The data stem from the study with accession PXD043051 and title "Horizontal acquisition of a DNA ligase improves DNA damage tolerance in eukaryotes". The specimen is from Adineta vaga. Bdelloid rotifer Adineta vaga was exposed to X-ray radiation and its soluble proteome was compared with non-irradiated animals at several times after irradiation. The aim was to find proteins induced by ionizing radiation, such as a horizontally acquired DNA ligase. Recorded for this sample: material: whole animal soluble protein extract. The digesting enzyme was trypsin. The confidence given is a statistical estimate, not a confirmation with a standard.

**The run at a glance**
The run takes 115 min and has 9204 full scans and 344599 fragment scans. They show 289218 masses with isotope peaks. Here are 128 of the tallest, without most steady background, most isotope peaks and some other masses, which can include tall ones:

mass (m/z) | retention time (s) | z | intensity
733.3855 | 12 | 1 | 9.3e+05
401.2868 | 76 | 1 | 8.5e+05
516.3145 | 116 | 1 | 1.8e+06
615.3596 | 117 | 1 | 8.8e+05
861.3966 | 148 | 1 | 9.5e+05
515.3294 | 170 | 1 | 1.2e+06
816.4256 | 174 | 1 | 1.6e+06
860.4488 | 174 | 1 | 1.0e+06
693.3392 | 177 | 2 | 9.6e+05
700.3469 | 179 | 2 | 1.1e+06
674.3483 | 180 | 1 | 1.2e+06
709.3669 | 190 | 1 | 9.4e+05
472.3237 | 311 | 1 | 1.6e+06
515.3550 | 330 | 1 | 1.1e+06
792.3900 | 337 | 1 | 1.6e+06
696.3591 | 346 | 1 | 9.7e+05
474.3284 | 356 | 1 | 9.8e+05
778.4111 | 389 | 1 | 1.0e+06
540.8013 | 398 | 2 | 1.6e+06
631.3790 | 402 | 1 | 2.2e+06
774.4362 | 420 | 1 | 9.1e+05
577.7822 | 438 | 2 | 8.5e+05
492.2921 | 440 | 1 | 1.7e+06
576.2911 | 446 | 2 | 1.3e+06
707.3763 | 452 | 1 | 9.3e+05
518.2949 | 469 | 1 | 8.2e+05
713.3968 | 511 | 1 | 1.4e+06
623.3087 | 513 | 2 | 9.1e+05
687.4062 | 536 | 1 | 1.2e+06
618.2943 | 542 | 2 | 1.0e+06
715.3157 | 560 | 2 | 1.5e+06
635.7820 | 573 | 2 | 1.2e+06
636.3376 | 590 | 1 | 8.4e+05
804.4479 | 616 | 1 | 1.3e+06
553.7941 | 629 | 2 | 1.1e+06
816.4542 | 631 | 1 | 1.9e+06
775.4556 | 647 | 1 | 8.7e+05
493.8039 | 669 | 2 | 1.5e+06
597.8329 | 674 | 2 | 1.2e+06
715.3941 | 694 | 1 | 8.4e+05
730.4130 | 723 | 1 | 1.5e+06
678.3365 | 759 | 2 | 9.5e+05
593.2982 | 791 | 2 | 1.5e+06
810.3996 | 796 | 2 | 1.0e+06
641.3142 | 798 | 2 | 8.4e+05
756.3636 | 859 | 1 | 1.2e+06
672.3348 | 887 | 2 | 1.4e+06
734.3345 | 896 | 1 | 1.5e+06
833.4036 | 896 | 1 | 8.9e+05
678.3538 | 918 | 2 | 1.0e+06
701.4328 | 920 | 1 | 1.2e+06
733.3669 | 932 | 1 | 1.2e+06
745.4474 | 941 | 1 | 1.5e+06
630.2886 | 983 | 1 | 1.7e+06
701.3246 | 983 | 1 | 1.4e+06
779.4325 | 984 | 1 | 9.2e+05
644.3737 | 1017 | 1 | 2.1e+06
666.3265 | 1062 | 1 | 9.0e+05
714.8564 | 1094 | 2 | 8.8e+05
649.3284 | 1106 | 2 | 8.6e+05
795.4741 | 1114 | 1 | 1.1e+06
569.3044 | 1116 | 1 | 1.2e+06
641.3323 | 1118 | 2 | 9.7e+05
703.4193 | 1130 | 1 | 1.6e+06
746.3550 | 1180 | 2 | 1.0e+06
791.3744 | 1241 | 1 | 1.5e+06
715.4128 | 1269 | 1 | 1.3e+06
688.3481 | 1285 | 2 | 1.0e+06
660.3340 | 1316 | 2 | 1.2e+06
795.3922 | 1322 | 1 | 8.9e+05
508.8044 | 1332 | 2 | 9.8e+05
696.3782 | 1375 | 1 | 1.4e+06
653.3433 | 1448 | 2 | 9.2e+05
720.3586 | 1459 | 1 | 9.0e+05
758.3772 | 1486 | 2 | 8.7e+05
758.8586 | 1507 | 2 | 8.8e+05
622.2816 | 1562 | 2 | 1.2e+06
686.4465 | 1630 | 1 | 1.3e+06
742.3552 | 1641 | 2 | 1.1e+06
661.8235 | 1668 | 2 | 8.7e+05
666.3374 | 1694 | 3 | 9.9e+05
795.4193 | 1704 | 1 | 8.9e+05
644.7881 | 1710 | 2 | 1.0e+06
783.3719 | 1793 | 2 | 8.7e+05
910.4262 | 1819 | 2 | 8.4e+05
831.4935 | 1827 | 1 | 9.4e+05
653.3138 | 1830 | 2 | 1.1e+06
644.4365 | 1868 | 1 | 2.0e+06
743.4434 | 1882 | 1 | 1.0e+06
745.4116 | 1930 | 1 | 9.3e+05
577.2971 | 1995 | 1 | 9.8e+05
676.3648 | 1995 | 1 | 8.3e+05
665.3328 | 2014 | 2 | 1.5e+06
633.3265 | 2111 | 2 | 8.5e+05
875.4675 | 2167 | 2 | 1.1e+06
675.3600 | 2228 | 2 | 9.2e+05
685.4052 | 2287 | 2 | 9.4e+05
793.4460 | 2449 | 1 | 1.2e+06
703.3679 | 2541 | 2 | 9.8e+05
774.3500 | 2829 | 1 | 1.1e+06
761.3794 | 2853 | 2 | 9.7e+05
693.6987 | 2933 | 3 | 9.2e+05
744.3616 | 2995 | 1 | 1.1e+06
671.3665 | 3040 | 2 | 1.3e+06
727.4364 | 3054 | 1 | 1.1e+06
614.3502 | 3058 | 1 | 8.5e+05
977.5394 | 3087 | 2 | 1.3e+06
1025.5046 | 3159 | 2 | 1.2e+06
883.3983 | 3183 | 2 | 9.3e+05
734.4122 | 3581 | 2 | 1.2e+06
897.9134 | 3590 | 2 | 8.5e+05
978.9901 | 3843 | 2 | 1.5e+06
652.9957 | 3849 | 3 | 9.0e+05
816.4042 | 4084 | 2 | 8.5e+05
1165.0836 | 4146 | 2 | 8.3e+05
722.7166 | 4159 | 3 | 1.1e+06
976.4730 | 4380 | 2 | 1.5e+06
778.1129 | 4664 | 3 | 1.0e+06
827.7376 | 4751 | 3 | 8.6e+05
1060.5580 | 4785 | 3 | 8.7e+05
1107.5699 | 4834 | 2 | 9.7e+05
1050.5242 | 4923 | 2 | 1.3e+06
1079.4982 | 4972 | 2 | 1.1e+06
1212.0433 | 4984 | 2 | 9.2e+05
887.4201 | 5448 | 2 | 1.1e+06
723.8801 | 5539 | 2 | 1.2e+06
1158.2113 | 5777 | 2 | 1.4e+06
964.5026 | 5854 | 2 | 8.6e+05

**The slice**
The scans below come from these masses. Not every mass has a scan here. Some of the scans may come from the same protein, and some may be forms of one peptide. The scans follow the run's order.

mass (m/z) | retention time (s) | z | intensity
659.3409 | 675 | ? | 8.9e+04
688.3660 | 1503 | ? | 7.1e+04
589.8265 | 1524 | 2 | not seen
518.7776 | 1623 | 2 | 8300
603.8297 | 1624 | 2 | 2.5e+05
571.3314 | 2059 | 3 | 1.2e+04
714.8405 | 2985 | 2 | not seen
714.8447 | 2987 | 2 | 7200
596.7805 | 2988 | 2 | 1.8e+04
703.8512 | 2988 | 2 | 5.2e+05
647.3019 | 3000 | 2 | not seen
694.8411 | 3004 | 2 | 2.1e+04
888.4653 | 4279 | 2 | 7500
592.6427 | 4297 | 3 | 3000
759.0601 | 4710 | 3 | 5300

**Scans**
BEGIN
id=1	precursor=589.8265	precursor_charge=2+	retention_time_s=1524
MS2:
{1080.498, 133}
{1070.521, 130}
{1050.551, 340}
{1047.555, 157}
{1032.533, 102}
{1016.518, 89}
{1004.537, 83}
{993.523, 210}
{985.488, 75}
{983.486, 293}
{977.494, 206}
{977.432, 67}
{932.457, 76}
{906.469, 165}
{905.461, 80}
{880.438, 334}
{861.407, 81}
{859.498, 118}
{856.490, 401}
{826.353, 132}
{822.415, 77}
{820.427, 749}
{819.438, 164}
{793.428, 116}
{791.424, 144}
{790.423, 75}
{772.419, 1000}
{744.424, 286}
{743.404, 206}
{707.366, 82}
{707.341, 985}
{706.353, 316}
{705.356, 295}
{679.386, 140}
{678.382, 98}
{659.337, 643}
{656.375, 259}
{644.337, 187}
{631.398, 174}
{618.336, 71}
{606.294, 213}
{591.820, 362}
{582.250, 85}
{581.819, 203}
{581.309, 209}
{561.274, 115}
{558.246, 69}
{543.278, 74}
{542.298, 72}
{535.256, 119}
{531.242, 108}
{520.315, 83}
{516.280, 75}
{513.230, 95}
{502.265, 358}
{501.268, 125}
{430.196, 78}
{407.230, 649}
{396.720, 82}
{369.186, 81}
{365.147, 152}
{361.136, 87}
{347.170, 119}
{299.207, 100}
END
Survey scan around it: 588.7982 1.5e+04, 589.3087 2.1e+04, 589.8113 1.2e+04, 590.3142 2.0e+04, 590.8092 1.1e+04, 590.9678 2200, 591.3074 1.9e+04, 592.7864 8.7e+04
Suggested sequence: KGISDSALPYK
Conf.: 0.99
From: Small ribosomal subunit protein uS15 (EDS130_LOCUS30007, A0A816GLX3, Adineta ricciae)
Interpreted peaks:
407.230,y3
520.315,y4
678.382,y6
880.438,y8
993.523,y9
1050.551,y10
299.207,b3
501.268,b5
659.337,b7
772.419,b8
1032.533,b10
744.424,a8
1004.537,a10
581.309,prec-NH3²⁺
361.136,internal SDSA

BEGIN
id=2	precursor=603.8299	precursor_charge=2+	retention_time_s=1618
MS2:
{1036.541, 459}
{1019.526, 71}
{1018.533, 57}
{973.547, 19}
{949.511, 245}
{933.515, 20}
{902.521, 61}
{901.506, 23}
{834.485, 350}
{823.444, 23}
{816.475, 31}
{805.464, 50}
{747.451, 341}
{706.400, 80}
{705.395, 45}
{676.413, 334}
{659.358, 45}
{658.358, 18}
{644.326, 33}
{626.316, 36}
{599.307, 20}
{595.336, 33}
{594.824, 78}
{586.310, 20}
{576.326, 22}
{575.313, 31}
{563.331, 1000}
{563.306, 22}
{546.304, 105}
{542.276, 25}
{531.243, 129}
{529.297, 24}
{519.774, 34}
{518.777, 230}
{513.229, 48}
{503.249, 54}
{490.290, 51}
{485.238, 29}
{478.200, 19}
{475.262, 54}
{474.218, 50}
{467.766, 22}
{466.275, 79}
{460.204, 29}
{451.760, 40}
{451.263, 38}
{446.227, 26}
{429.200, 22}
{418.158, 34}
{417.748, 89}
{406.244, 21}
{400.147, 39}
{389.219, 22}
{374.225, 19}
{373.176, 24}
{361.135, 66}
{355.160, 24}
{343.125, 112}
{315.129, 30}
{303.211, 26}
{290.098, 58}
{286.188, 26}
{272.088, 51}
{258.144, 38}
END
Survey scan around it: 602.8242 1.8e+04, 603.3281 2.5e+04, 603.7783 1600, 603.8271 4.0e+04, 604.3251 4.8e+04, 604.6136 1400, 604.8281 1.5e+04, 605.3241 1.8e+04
Suggested sequence: GISDSALPYKR
Conf.: 0.99
From: Small ribosomal subunit protein uS15 (EDS130_LOCUS30007, A0A816GLX3, Adineta ricciae)
Interpreted peaks:
303.211,y2
466.275,y3
563.331,y4
676.413,y5
747.451,y6
374.225,y6²⁺
834.485,y7
417.748,y7²⁺
949.511,y8
475.262,y8²⁺
1036.541,y9
518.777,y9²⁺
575.313,y10²⁺
258.144,b3
373.176,b4
460.204,b5
531.243,b6
644.326,b7
286.188,y2-NH3
546.304,y4-NH3
816.475,y7-H2O
1018.533,y9-H2O
1019.526,y9-NH3
355.160,b4-H2O
513.229,b6-H2O
626.316,b7-H2O
503.249,a6
594.824,prec-H2O²⁺
272.088,internal SDS-H2O
290.098,internal SDS
361.135,internal SDSA
389.219,internal PYK

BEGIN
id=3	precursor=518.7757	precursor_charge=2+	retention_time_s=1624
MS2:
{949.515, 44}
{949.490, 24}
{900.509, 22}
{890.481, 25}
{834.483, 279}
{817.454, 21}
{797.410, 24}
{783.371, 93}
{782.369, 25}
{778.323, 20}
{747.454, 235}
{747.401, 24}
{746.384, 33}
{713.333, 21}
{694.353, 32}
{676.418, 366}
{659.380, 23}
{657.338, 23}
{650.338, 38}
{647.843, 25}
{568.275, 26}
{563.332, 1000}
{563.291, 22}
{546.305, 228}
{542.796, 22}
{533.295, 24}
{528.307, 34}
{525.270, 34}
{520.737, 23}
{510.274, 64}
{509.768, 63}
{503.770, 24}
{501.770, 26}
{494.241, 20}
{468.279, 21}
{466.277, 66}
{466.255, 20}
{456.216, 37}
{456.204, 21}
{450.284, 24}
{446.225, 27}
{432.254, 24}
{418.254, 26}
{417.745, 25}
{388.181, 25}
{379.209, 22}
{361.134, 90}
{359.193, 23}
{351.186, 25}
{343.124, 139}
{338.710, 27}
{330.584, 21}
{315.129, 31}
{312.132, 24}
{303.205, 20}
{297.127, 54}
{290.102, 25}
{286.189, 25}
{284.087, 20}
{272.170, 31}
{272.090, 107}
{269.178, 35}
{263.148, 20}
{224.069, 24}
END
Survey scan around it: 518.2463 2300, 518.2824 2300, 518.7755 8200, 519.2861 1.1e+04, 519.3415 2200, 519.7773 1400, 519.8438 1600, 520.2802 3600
Relative to scan 2, the neutral mass is about 170.11 Da lighter. The two peak together, so the shorter may have broken off the longer in the ion source. Shared peaks include scan 2's y3, y4, y5, y6, y7, y7²⁺ and y8. Shifted by that mass: scan 2's b5 to 290.102 (b3 here), b6 to 361.134 (b4 here).
Suggested sequence: SDSALPYKR
Conf.: 0.99
From: Small ribosomal subunit protein uS15 (EDS130_LOCUS30007, A0A816GLX3, Adineta ricciae)
Interpreted peaks:
466.277,y3
563.332,y4
676.418,y5
338.710,y5²⁺
747.454,y6
834.483,y7
417.745,y7²⁺
949.515,y8
290.102,b3
361.134,b4
286.189,y2-NH3
546.305,y4-NH3
659.380,y5-NH3
817.454,y7-NH3
466.255,y8-H2O²⁺
272.090,b3-H2O
343.124,b4-H2O
456.204,b5-H2O
509.768,prec-H2O²⁺
510.274,prec-H2O²⁺+i

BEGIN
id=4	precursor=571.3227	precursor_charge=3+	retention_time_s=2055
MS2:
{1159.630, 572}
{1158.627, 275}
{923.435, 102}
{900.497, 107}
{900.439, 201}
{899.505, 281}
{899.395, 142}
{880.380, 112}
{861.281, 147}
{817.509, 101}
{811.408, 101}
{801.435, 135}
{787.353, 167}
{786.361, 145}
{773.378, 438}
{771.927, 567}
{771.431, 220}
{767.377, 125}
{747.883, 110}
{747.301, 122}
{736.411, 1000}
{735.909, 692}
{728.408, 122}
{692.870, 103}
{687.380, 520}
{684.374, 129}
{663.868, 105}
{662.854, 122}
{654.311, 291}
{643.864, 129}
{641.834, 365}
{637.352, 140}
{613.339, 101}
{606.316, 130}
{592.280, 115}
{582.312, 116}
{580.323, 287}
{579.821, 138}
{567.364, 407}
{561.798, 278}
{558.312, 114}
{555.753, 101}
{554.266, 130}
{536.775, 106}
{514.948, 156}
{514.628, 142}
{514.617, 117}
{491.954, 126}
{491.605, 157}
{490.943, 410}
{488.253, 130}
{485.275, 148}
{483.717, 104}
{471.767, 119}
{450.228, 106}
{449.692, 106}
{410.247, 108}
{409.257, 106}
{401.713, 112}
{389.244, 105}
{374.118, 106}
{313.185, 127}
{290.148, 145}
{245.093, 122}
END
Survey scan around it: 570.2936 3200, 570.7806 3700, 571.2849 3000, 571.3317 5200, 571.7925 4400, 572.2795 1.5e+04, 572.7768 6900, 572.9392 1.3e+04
Suggested sequence: GLAPSKPEDLHHLIK[+57.0215]
Conf.: 0.45
Other contenders: GLAPSKPEDLHH[+57.0215]LIK (confidence 0.20); something unlisted (confidence 0.35)
The fragments leave the site open.
From: Small ribosomal subunit protein uS15 (EDS130_LOCUS30007, A0A816GLX3, Adineta ricciae), if the peptide is right
Interpreted peaks (first sequence):
567.364,y4
817.509,y6
409.257,y6²⁺
1158.627,y9
579.821,y9²⁺
643.864,y10²⁺
687.380,y11²⁺
735.909,y12²⁺
490.943,y12³⁺
771.431,y13²⁺
641.834,b12²⁺
654.311,internal PSKPED
736.411,y12²⁺+i

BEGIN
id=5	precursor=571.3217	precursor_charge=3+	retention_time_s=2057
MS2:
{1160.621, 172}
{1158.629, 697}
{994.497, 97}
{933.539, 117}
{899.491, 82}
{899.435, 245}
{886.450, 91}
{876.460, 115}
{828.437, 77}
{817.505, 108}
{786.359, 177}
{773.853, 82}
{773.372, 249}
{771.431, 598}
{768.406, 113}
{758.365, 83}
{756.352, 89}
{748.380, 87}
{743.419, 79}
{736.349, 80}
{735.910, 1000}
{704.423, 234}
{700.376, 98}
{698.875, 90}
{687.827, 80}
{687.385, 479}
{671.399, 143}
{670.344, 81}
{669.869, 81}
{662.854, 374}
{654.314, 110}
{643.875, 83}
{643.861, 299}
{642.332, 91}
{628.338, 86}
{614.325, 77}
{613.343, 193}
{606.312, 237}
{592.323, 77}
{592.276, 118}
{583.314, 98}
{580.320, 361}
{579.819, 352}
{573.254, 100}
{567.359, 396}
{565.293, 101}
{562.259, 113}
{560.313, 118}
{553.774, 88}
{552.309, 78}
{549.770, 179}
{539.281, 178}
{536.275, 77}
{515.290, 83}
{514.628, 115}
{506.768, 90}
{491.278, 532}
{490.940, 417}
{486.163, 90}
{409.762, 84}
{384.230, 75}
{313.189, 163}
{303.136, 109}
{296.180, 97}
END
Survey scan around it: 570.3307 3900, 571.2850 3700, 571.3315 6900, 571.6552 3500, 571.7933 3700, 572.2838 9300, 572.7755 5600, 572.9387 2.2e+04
Suggested sequence: GLAPSKPEDLHH[+57.0215]LIK
Conf.: 0.65
Other contenders: GLAPSKPEDLHHLIK[+57.0215] (confidence 0.10); something unlisted (confidence 0.25)
The fragments leave the site open.
From: Small ribosomal subunit protein uS15 (EDS130_LOCUS30007, A0A816GLX3, Adineta ricciae), if the peptide is right
Interpreted peaks (first sequence):
567.359,y4
704.423,y5
817.505,y6
1158.629,y9
579.819,y9²⁺
643.861,y10²⁺
687.385,y11²⁺
735.910,y12²⁺
490.940,y12³⁺
771.431,y13²⁺
670.344,b12²⁺
313.189,internal PSK
539.281,internal PSKPE
592.276,internal PEDLH
654.314,internal PSKPED
786.359,internal PEDLHH[+57.0215]
491.278,y12³⁺+i
580.320,y9²⁺+i

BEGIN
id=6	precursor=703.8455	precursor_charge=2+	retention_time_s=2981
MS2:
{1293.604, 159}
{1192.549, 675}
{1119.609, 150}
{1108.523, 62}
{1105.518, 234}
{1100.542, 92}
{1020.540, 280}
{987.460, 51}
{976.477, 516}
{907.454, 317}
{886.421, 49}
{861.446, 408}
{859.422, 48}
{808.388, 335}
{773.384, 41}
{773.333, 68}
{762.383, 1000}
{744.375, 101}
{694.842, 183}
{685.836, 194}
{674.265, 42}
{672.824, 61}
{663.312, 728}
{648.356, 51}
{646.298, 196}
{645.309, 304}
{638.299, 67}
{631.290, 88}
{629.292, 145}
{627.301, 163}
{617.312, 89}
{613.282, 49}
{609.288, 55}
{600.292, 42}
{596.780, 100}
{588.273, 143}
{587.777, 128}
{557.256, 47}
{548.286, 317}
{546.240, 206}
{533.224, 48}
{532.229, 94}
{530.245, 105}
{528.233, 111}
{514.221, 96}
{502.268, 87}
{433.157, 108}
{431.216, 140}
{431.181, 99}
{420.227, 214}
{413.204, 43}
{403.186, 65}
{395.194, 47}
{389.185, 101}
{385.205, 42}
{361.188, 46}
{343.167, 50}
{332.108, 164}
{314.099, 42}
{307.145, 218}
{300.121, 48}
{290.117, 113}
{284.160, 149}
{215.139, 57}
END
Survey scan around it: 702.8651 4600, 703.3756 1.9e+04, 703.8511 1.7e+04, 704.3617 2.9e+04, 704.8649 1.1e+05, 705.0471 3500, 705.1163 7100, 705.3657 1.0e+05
Suggested sequence: LTSEDVVDQIC[+57.0215]K
Conf.: 0.99
From: Small ribosomal subunit protein uS15 (EDS130_LOCUS30007, A0A816GLX3, Adineta ricciae)
Interpreted peaks:
307.145,y2
420.227,y3
548.286,y4
663.312,y5
762.383,y6
861.446,y7
976.477,y8
1105.518,y9
1192.549,y10
596.780,y10²⁺
1293.604,y11
215.139,b2
431.216,b4
546.240,b5
645.309,b6
744.375,b7
987.460,b9
1100.542,b10
290.117,y2-NH3
587.777,y10-H2O²⁺
588.273,y10-NH3²⁺
638.299,y11-H2O²⁺
284.160,b3-H2O
413.204,b4-H2O
528.233,b5-H2O
627.301,b6-H2O
617.312,a6
694.842,prec-H2O²⁺
314.099,internal SED-H2O
332.108,internal SED
433.157,internal TSED

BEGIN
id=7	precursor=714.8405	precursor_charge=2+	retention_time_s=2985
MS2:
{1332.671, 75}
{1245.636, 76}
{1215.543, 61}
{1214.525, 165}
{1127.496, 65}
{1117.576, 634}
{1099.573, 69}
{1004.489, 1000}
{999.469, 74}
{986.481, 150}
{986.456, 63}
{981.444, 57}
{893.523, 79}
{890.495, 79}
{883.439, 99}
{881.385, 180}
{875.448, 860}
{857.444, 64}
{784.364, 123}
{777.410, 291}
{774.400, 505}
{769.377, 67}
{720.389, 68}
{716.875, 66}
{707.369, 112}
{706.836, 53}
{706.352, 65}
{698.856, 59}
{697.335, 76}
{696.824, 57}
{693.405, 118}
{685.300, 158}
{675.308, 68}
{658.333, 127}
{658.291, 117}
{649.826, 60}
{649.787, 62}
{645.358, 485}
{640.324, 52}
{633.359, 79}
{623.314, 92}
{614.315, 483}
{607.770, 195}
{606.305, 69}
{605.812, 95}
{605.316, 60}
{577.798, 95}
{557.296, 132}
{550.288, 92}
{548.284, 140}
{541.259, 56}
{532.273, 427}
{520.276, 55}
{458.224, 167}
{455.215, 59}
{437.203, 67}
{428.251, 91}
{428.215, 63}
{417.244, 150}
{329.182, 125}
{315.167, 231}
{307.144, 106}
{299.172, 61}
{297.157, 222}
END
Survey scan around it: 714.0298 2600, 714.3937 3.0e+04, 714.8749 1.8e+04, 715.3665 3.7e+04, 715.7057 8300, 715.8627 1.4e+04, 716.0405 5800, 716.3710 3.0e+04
Suggested sequence: LTSEDVVDQIC[+57.0215]K and a sodium ion in place of a proton (+21.982 Da), position not fixed by the fragments
Conf.: 0.40
Other contenders: something unlisted (confidence 0.60)
From: Small ribosomal subunit protein uS15 (EDS130_LOCUS30007, A0A816GLX3, Adineta ricciae), if the peptide is right
Interpreted peaks:
307.144,y2
548.284,y4
685.300,y5
784.364,y6
883.439,y7
1127.496,y9
1214.525,y10
607.770,y10²⁺
658.291,y11²⁺
881.385,b8
981.444,y8-NH3
649.787,y11-NH3²⁺

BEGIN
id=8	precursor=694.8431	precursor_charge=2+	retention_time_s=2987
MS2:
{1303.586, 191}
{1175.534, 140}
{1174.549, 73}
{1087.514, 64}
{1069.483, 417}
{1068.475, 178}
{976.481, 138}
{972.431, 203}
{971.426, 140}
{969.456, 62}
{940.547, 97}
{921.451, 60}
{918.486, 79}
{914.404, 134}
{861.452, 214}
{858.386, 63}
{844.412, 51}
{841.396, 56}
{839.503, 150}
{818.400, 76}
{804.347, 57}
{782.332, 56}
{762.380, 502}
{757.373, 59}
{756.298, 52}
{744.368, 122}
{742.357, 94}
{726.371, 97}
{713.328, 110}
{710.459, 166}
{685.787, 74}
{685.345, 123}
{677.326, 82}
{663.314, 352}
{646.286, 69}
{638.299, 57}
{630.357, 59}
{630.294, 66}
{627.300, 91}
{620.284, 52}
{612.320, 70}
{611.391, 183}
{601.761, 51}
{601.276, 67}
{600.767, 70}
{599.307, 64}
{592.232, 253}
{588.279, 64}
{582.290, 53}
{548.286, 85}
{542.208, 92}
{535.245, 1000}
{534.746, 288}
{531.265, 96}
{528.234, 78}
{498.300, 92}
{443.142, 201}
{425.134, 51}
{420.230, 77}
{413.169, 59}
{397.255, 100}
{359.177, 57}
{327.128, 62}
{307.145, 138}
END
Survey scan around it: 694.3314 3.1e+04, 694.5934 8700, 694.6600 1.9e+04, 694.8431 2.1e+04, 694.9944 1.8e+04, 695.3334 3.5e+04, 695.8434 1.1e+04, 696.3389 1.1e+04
Suggested sequence: LTSE[-18.0106]DVVDQIC[+57.0215]K
Conf.: 0.45
Other contenders: LTS[-18.0106]EDVVDQIC[+57.0215]K (confidence 0.25); LT[-18.0106]SEDVVDQIC[+57.0215]K (confidence 0.20)
The fragments leave the site open.
From: Small ribosomal subunit protein uS15 (EDS130_LOCUS30007, A0A816GLX3, Adineta ricciae)
Interpreted peaks (first sequence):
307.145,y2
420.230,y3
548.286,y4
663.314,y5
762.380,y6
861.452,y7
976.481,y8
1087.514,y9
1174.549,y10
638.299,y11²⁺
528.234,b5
627.300,b6
726.371,b7
841.396,b8
969.456,b9
531.265,y4-NH3
646.286,y5-NH3
744.368,y6-H2O
599.307,a6
413.169,internal SE[-18.0106]DV

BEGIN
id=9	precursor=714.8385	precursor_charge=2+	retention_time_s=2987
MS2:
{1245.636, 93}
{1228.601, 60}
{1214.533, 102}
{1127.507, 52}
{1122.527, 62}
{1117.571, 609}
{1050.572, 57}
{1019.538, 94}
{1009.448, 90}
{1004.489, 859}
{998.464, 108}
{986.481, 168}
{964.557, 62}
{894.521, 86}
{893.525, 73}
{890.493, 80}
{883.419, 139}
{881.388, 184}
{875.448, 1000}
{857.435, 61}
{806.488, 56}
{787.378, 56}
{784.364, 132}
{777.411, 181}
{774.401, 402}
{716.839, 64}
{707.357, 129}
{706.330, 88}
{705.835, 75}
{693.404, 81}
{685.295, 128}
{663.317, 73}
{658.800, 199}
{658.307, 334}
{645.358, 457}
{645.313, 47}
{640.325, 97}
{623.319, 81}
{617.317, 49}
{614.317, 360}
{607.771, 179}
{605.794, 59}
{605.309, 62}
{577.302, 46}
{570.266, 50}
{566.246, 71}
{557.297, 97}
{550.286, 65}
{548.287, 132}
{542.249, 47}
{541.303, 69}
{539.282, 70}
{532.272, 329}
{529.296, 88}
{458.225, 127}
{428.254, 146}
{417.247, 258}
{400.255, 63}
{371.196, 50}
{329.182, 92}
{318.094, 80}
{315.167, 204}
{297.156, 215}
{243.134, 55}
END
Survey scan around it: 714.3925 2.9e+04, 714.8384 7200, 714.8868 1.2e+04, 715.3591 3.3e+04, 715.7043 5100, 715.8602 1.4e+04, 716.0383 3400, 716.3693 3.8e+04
Compared with scan 6, this peptide measures about 21.99 Da heavier. Shared peaks include that scan's b6 and y4. Moved by the same mass: scan 6's b9 to 1009.448, b10 to 1122.527, y5 to 685.295, y6 to 784.364, y8 to 998.464.
Suggested sequence: LTSEDVVDQIC[+57.0215]K with a sodium ion in place of a proton (+21.982 Da); the site is not settled
Conf.: 0.90
From: Small ribosomal subunit protein uS15 (EDS130_LOCUS30007, A0A816GLX3, Adineta ricciae)
Interpreted peaks:
548.287,y4
685.295,y5
784.364,y6
998.464,y8
1127.507,y9
1214.533,y10
607.771,y10²⁺
645.313,b6
881.388,b8
1009.448,b9
1122.527,b10
617.317,a6
705.835,prec-H2O²⁺
706.330,prec-NH3²⁺

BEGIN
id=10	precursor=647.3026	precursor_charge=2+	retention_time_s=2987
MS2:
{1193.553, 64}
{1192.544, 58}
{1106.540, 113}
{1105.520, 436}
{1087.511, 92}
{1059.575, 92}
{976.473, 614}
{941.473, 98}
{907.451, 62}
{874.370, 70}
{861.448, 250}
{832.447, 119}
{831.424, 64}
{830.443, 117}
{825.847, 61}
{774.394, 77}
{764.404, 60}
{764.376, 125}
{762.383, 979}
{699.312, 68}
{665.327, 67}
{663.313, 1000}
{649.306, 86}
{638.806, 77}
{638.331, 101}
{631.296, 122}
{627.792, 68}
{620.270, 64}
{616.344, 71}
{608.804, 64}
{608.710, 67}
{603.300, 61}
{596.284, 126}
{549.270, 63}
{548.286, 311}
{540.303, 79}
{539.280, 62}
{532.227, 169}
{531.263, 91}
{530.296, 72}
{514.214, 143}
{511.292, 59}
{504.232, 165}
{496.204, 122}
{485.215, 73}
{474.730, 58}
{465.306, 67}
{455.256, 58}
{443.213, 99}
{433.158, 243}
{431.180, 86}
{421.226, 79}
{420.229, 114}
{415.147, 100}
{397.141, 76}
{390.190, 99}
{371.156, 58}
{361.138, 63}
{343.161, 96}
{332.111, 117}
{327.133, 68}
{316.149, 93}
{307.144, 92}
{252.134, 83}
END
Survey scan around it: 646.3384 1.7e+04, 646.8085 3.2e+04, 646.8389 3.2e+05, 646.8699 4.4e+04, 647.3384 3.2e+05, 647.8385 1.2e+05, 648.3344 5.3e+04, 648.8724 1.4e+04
Compared with scan 6, this peptide measures about 113.09 Da lighter. The peaks in common include scan 6's y3, y4, y5, y6, y7, y8, y9 and y10. Moved by the same mass: that scan's b5 to 433.158 (b4 here), b6 to 532.227 (b5 here), b7 to 631.296 (b6 here), b9 to 874.370 (b8 here).
Suggested sequence: TSEDVVDQIC[+57.0215]K
Conf.: 0.99
From: Small ribosomal subunit protein uS15 (EDS130_LOCUS30007, A0A816GLX3, Adineta ricciae)
Interpreted peaks:
307.144,y2
420.229,y3
548.286,y4
663.313,y5
762.383,y6
861.448,y7
976.473,y8
1105.520,y9
1192.544,y10
433.158,b4
532.227,b5
631.296,b6
874.370,b8
531.263,y4-NH3
1087.511,y9-H2O
415.147,b4-H2O
514.214,b5-H2O
504.232,a5
603.300,a6
332.111,internal SED
343.161,internal VDQ
431.180,internal SEDV
443.213,internal EDVV
1193.553,y10+i

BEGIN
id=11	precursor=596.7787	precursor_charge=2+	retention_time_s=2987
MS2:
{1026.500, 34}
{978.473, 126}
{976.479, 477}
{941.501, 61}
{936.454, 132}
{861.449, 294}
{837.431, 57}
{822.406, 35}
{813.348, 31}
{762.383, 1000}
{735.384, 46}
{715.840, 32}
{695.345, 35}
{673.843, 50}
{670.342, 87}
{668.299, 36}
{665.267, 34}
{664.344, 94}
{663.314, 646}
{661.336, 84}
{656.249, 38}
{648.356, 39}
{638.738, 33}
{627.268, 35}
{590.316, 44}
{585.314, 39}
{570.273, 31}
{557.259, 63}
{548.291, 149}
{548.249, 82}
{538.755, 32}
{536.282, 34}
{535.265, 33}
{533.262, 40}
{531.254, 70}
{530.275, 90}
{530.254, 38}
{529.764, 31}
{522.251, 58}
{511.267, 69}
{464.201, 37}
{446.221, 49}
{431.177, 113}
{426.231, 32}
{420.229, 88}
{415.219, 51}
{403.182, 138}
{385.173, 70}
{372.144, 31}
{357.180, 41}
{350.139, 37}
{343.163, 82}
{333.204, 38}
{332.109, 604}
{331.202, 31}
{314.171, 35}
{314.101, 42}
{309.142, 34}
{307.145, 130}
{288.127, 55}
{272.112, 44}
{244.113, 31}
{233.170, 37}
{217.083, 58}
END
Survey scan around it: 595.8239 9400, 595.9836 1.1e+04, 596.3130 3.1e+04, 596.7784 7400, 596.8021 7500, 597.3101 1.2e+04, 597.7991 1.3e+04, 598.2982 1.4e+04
Relative to scan 10, this peptide measures about 101.05 Da lighter. The peaks in common include that scan's y2, y3, y4, y5, y6, y7 and y8. Shifted by that mass: that scan's b4 to 332.109 (b3 here), b5 to 431.177 (b4 here), b6 to 530.254 (b5 here).
Suggested sequence: SEDVVDQIC[+57.0215]K
Conf.: 0.99
From: Small ribosomal subunit protein uS15 (EDS130_LOCUS30007, A0A816GLX3, Adineta ricciae)
Interpreted peaks:
307.145,y2
420.229,y3
548.291,y4
663.314,y5
762.383,y6
861.449,y7
976.479,y8
217.083,b2
332.109,b3
431.177,b4
530.254,b5
530.275,y4-H2O
531.254,y4-NH3
314.101,b3-H2O
627.268,b6-H2O
403.182,a4
314.171,internal DVV
343.163,internal VDQ
357.180,internal DQI

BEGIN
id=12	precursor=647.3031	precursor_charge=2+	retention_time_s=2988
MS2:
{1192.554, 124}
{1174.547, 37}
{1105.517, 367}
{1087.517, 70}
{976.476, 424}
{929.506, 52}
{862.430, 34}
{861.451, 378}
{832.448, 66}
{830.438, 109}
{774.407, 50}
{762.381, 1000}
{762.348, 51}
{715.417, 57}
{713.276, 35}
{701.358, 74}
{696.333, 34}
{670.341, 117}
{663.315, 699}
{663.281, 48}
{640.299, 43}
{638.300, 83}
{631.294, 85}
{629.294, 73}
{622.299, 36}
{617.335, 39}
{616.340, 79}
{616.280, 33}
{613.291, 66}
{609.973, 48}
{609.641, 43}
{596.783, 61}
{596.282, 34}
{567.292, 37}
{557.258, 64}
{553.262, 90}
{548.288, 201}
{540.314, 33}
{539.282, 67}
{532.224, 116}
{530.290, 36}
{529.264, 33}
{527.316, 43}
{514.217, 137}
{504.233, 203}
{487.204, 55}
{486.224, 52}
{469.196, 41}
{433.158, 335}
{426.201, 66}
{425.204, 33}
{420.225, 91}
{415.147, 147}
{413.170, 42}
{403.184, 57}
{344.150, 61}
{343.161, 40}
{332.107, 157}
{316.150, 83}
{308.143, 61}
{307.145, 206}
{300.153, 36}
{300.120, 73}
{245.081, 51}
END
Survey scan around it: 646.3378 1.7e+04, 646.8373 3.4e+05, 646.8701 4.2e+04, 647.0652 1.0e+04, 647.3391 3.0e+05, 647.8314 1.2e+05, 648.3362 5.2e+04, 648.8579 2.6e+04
Same precursor as scan 10 and at about the same time. Shared peaks include that scan's y3, y4, y5, y6, y7, y8, y9 and y10.
Suggested sequence: TSEDVVDQIC[+57.0215]K
Conf.: 0.99
From: Small ribosomal subunit protein uS15 (EDS130_LOCUS30007, A0A816GLX3, Adineta ricciae)
Interpreted peaks:
307.145,y2
420.225,y3
548.288,y4
663.315,y5
762.381,y6
861.451,y7
976.476,y8
1105.517,y9
553.262,y9²⁺
1192.554,y10
596.783,y10²⁺
433.158,b4
532.224,b5
631.294,b6
1087.517,y9-H2O
1174.547,y10-H2O
300.120,b3-H2O
415.147,b4-H2O
514.217,b5-H2O
613.291,b6-H2O
504.233,a5
638.300,prec-H2O²⁺
332.107,internal SED
343.161,internal VDQ

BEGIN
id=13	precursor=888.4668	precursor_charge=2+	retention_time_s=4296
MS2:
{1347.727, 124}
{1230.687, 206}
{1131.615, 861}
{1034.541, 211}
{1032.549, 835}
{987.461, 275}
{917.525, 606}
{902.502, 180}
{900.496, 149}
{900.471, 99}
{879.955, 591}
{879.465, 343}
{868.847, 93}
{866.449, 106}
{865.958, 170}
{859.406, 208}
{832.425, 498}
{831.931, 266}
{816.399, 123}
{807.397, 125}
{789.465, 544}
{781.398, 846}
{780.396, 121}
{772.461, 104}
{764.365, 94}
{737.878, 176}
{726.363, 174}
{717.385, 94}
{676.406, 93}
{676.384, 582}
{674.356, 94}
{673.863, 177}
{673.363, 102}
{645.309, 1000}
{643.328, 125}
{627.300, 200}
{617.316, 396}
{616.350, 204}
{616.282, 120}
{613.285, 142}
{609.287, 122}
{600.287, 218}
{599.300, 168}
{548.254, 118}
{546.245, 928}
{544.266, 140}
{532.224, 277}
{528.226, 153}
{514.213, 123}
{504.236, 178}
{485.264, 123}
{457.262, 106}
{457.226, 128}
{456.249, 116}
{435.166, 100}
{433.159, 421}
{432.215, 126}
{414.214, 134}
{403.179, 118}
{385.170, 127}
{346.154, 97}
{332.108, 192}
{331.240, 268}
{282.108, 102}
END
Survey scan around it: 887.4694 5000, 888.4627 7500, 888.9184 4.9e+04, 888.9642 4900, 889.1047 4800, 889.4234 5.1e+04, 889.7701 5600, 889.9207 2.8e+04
Against scan 6, the neutral mass is about 369.24 Da heavier. The peaks in common include scan 6's b5, b6 and b9. Shifted by that mass: that scan's y2 to 676.384 (y5 here), y3 to 789.465 (y6 here), y4 to 917.525 (y7 here), y5 to 1032.549 (y8 here), y6 to 1131.615 (y9 here).
Suggested sequence: LTSEDVVDQIC[+57.0215]K[+57.0215]LAK
Conf.: 0.85
Other contenders: something unlisted (confidence 0.15)
From: Small ribosomal subunit protein uS15 (EDS130_LOCUS30007, A0A816GLX3, Adineta ricciae)
Interpreted peaks:
331.240,y3
676.384,y5
789.465,y6
917.525,y7
1032.549,y8
1131.615,y9
1230.687,y10
673.363,y11²⁺
737.878,y12²⁺
781.398,y13²⁺
831.931,y14²⁺
546.245,b5
645.309,b6
859.406,b8
987.461,b9
900.496,y7-NH3
528.226,b5-H2O
627.300,b6-H2O
726.363,b7-H2O
617.316,a6
879.465,prec-H2O²⁺
879.955,prec-NH3²⁺
332.108,internal SED
346.154,internal C[+57.0215]K[+57.0215]
433.159,internal TSED
456.249,internal VDQI
832.425,y14²⁺+i

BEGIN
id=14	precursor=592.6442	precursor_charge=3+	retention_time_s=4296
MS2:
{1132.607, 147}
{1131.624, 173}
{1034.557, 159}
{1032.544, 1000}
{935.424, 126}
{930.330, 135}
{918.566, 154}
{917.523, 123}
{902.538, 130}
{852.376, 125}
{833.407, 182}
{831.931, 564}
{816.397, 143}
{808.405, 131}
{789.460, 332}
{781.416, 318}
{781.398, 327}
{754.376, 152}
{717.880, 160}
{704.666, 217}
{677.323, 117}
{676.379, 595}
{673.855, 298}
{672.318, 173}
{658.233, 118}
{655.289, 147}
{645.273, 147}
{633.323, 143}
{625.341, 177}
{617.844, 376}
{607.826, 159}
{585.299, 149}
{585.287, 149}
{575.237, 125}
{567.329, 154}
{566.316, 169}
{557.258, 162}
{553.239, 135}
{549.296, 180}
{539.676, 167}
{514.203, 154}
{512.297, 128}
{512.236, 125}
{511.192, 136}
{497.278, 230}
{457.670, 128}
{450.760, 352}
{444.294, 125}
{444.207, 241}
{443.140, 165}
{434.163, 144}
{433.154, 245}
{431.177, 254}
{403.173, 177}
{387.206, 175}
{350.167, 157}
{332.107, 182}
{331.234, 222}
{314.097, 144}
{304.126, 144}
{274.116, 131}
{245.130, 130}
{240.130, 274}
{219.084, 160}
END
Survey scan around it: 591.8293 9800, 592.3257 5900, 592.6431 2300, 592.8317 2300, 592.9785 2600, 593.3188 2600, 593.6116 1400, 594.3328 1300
Same neutral mass as scan 13, at another charge and at about the same time. Recurring here: that scan's y3, y5, y6, y7, y8, y9, y13²⁺ and y14²⁺.
Suggested sequence: LTSEDVVDQIC[+57.0215]K[+57.0215]LAK
Conf.: 0.90
From: Small ribosomal subunit protein uS15 (EDS130_LOCUS30007, A0A816GLX3, Adineta ricciae)
Interpreted peaks:
331.234,y3
676.379,y5
789.460,y6
917.523,y7
1032.544,y8
1131.624,y9
566.316,y9²⁺
781.398,y13²⁺
831.931,y14²⁺
450.760,y7-NH3²⁺
314.097,internal SED-H2O
332.107,internal SED
431.177,internal SEDV
433.154,internal TSED

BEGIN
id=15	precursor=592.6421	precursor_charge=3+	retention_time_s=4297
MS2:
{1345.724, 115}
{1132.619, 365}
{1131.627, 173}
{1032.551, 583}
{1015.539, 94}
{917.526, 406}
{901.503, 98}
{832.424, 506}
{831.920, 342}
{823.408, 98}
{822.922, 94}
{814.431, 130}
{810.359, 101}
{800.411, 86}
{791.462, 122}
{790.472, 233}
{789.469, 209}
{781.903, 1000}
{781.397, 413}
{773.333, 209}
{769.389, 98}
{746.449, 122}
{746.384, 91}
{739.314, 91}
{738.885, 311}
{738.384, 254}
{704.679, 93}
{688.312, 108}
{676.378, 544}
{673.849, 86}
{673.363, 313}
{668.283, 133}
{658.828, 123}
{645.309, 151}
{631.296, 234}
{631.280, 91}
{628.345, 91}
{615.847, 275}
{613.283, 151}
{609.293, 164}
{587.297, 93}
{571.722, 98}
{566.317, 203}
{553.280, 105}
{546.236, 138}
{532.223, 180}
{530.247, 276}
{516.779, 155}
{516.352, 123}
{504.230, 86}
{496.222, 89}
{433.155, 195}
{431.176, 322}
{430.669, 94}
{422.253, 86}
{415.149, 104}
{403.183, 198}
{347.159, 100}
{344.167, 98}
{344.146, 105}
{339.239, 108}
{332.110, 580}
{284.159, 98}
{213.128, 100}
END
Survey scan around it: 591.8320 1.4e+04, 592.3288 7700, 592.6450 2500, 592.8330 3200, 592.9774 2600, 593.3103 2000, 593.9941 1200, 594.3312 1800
Same precursor as scan 14 and at about the same time. Recurring here: scan 14's y5, y6, y7, y8, y9, y9²⁺, y13²⁺ and y14²⁺.
Suggested sequence: LTSEDVVDQIC[+57.0215]K[+57.0215]LAK
Conf.: 0.65
Other contenders: LTSEDVVDQIC[+57.0215]KLAK[+57.0215] (confidence 0.05); something unlisted (confidence 0.30)
The fragments leave the site open.
From: Small ribosomal subunit protein uS15 (EDS130_LOCUS30007, A0A816GLX3, Adineta ricciae), if the peptide is right
Interpreted peaks (first sequence):
516.352,y4
676.378,y5
789.469,y6
917.526,y7
1032.551,y8
516.779,y8²⁺
1131.627,y9
566.317,y9²⁺
615.847,y10²⁺
1345.724,y11
673.363,y11²⁺
781.397,y13²⁺
831.920,y14²⁺
546.236,b5
645.309,b6
1015.539,y8-NH3
822.922,y14-H2O²⁺
823.408,y14-NH3²⁺
284.159,b3-H2O
332.110,internal SED
344.146,internal EDV
431.176,internal SEDV
433.155,internal TSED
587.297,internal QIC[+57.0215]K[+57.0215]
832.424,y14²⁺+i

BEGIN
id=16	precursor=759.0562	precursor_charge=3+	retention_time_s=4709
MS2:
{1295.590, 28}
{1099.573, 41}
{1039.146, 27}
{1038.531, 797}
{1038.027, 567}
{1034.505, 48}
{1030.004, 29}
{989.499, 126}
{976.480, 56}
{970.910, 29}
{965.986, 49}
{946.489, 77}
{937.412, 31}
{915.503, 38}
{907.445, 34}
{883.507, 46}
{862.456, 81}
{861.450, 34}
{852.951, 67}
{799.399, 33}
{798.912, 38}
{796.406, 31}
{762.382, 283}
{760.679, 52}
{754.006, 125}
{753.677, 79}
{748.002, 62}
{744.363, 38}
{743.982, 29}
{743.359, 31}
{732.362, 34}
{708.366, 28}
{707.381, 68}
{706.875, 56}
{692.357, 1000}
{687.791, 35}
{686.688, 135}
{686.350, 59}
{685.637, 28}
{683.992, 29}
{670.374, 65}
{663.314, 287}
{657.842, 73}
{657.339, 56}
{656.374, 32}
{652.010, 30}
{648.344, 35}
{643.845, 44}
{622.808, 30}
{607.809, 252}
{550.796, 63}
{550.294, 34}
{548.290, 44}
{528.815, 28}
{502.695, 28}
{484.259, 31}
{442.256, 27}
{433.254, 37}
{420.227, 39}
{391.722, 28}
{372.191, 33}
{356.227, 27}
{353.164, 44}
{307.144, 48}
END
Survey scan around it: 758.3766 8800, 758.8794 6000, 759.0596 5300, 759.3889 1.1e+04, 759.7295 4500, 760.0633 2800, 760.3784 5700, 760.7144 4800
Against scan 6, this peptide measures about 868.47 Da heavier. The peaks in common include that scan's y2, y3, y4, y5, y6, y7 and y8.
Suggested sequence: TVPSWLK[+57.0215]LTSEDVVDQIC[+57.0215]K
Conf.: 0.65
Other contenders: TVPSWLKLTSE[+57.0215]DVVDQIC[+57.0215]K (confidence 0.10); something unlisted (confidence 0.25)
The fragments leave the site open.
From: Small ribosomal subunit protein uS15 (EDS130_LOCUS30007, A0A816GLX3, Adineta ricciae), if the peptide is right
Interpreted peaks (first sequence):
307.144,y2
420.227,y3
548.290,y4
663.314,y5
762.382,y6
861.450,y7
976.480,y8
796.406,y13²⁺
852.951,y14²⁺
989.499,y16²⁺
1038.027,y17²⁺
692.357,y17³⁺
744.363,y6-H2O
484.259,internal PSWL
1038.531,y17²⁺+i

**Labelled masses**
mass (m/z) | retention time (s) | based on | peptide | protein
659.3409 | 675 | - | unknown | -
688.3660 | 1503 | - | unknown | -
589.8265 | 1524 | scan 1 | KGISDSALPYK | Small ribosomal subunit protein uS15 (A0A816GLX3)
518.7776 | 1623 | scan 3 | SDSALPYKR | Small ribosomal subunit protein uS15 (A0A816GLX3)
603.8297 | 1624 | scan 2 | GISDSALPYKR | Small ribosomal subunit protein uS15 (A0A816GLX3)
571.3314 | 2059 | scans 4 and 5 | GLAPSKPEDLHH[+57.0215]LIK (uncertain) | Small ribosomal subunit protein uS15 (A0A816GLX3), if the peptide is right
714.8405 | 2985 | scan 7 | LTSEDVVDQIC[+57.0215]K with a sodium ion in place of a proton (+21.982 Da); the site is not settled (only a guess) | Small ribosomal subunit protein uS15 (A0A816GLX3), if the peptide is right
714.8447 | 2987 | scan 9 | LTSEDVVDQIC[+57.0215]K with a sodium ion in place of a proton (+21.982 Da); the site is not settled | Small ribosomal subunit protein uS15 (A0A816GLX3)
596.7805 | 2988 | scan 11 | SEDVVDQIC[+57.0215]K | Small ribosomal subunit protein uS15 (A0A816GLX3)
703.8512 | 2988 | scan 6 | LTSEDVVDQIC[+57.0215]K | Small ribosomal subunit protein uS15 (A0A816GLX3)
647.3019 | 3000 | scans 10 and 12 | TSEDVVDQIC[+57.0215]K | Small ribosomal subunit protein uS15 (A0A816GLX3)
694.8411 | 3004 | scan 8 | LTSE[-18.0106]DVVDQIC[+57.0215]K (site uncertain) | Small ribosomal subunit protein uS15 (A0A816GLX3)
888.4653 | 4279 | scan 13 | LTSEDVVDQIC[+57.0215]K[+57.0215]LAK | Small ribosomal subunit protein uS15 (A0A816GLX3)
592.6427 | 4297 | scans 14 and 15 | LTSEDVVDQIC[+57.0215]K[+57.0215]LAK | Small ribosomal subunit protein uS15 (A0A816GLX3)
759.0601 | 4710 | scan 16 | TVPSWLK[+57.0215]LTSEDVVDQIC[+57.0215]K (uncertain) | Small ribosomal subunit protein uS15 (A0A816GLX3), if the peptide is right

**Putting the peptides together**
- Scans 1, 2, 3, 6, 8, 9, 10, 11, 12, 13 and 14: 7 peptides of Small ribosomal subunit protein uS15 (EDS130_LOCUS30007, A0A816GLX3, Adineta ricciae). These scans cover residues 9-20 and 28-42 of its 151 residues. Scans 4, 5, 7, 15 and 16 may belong here too.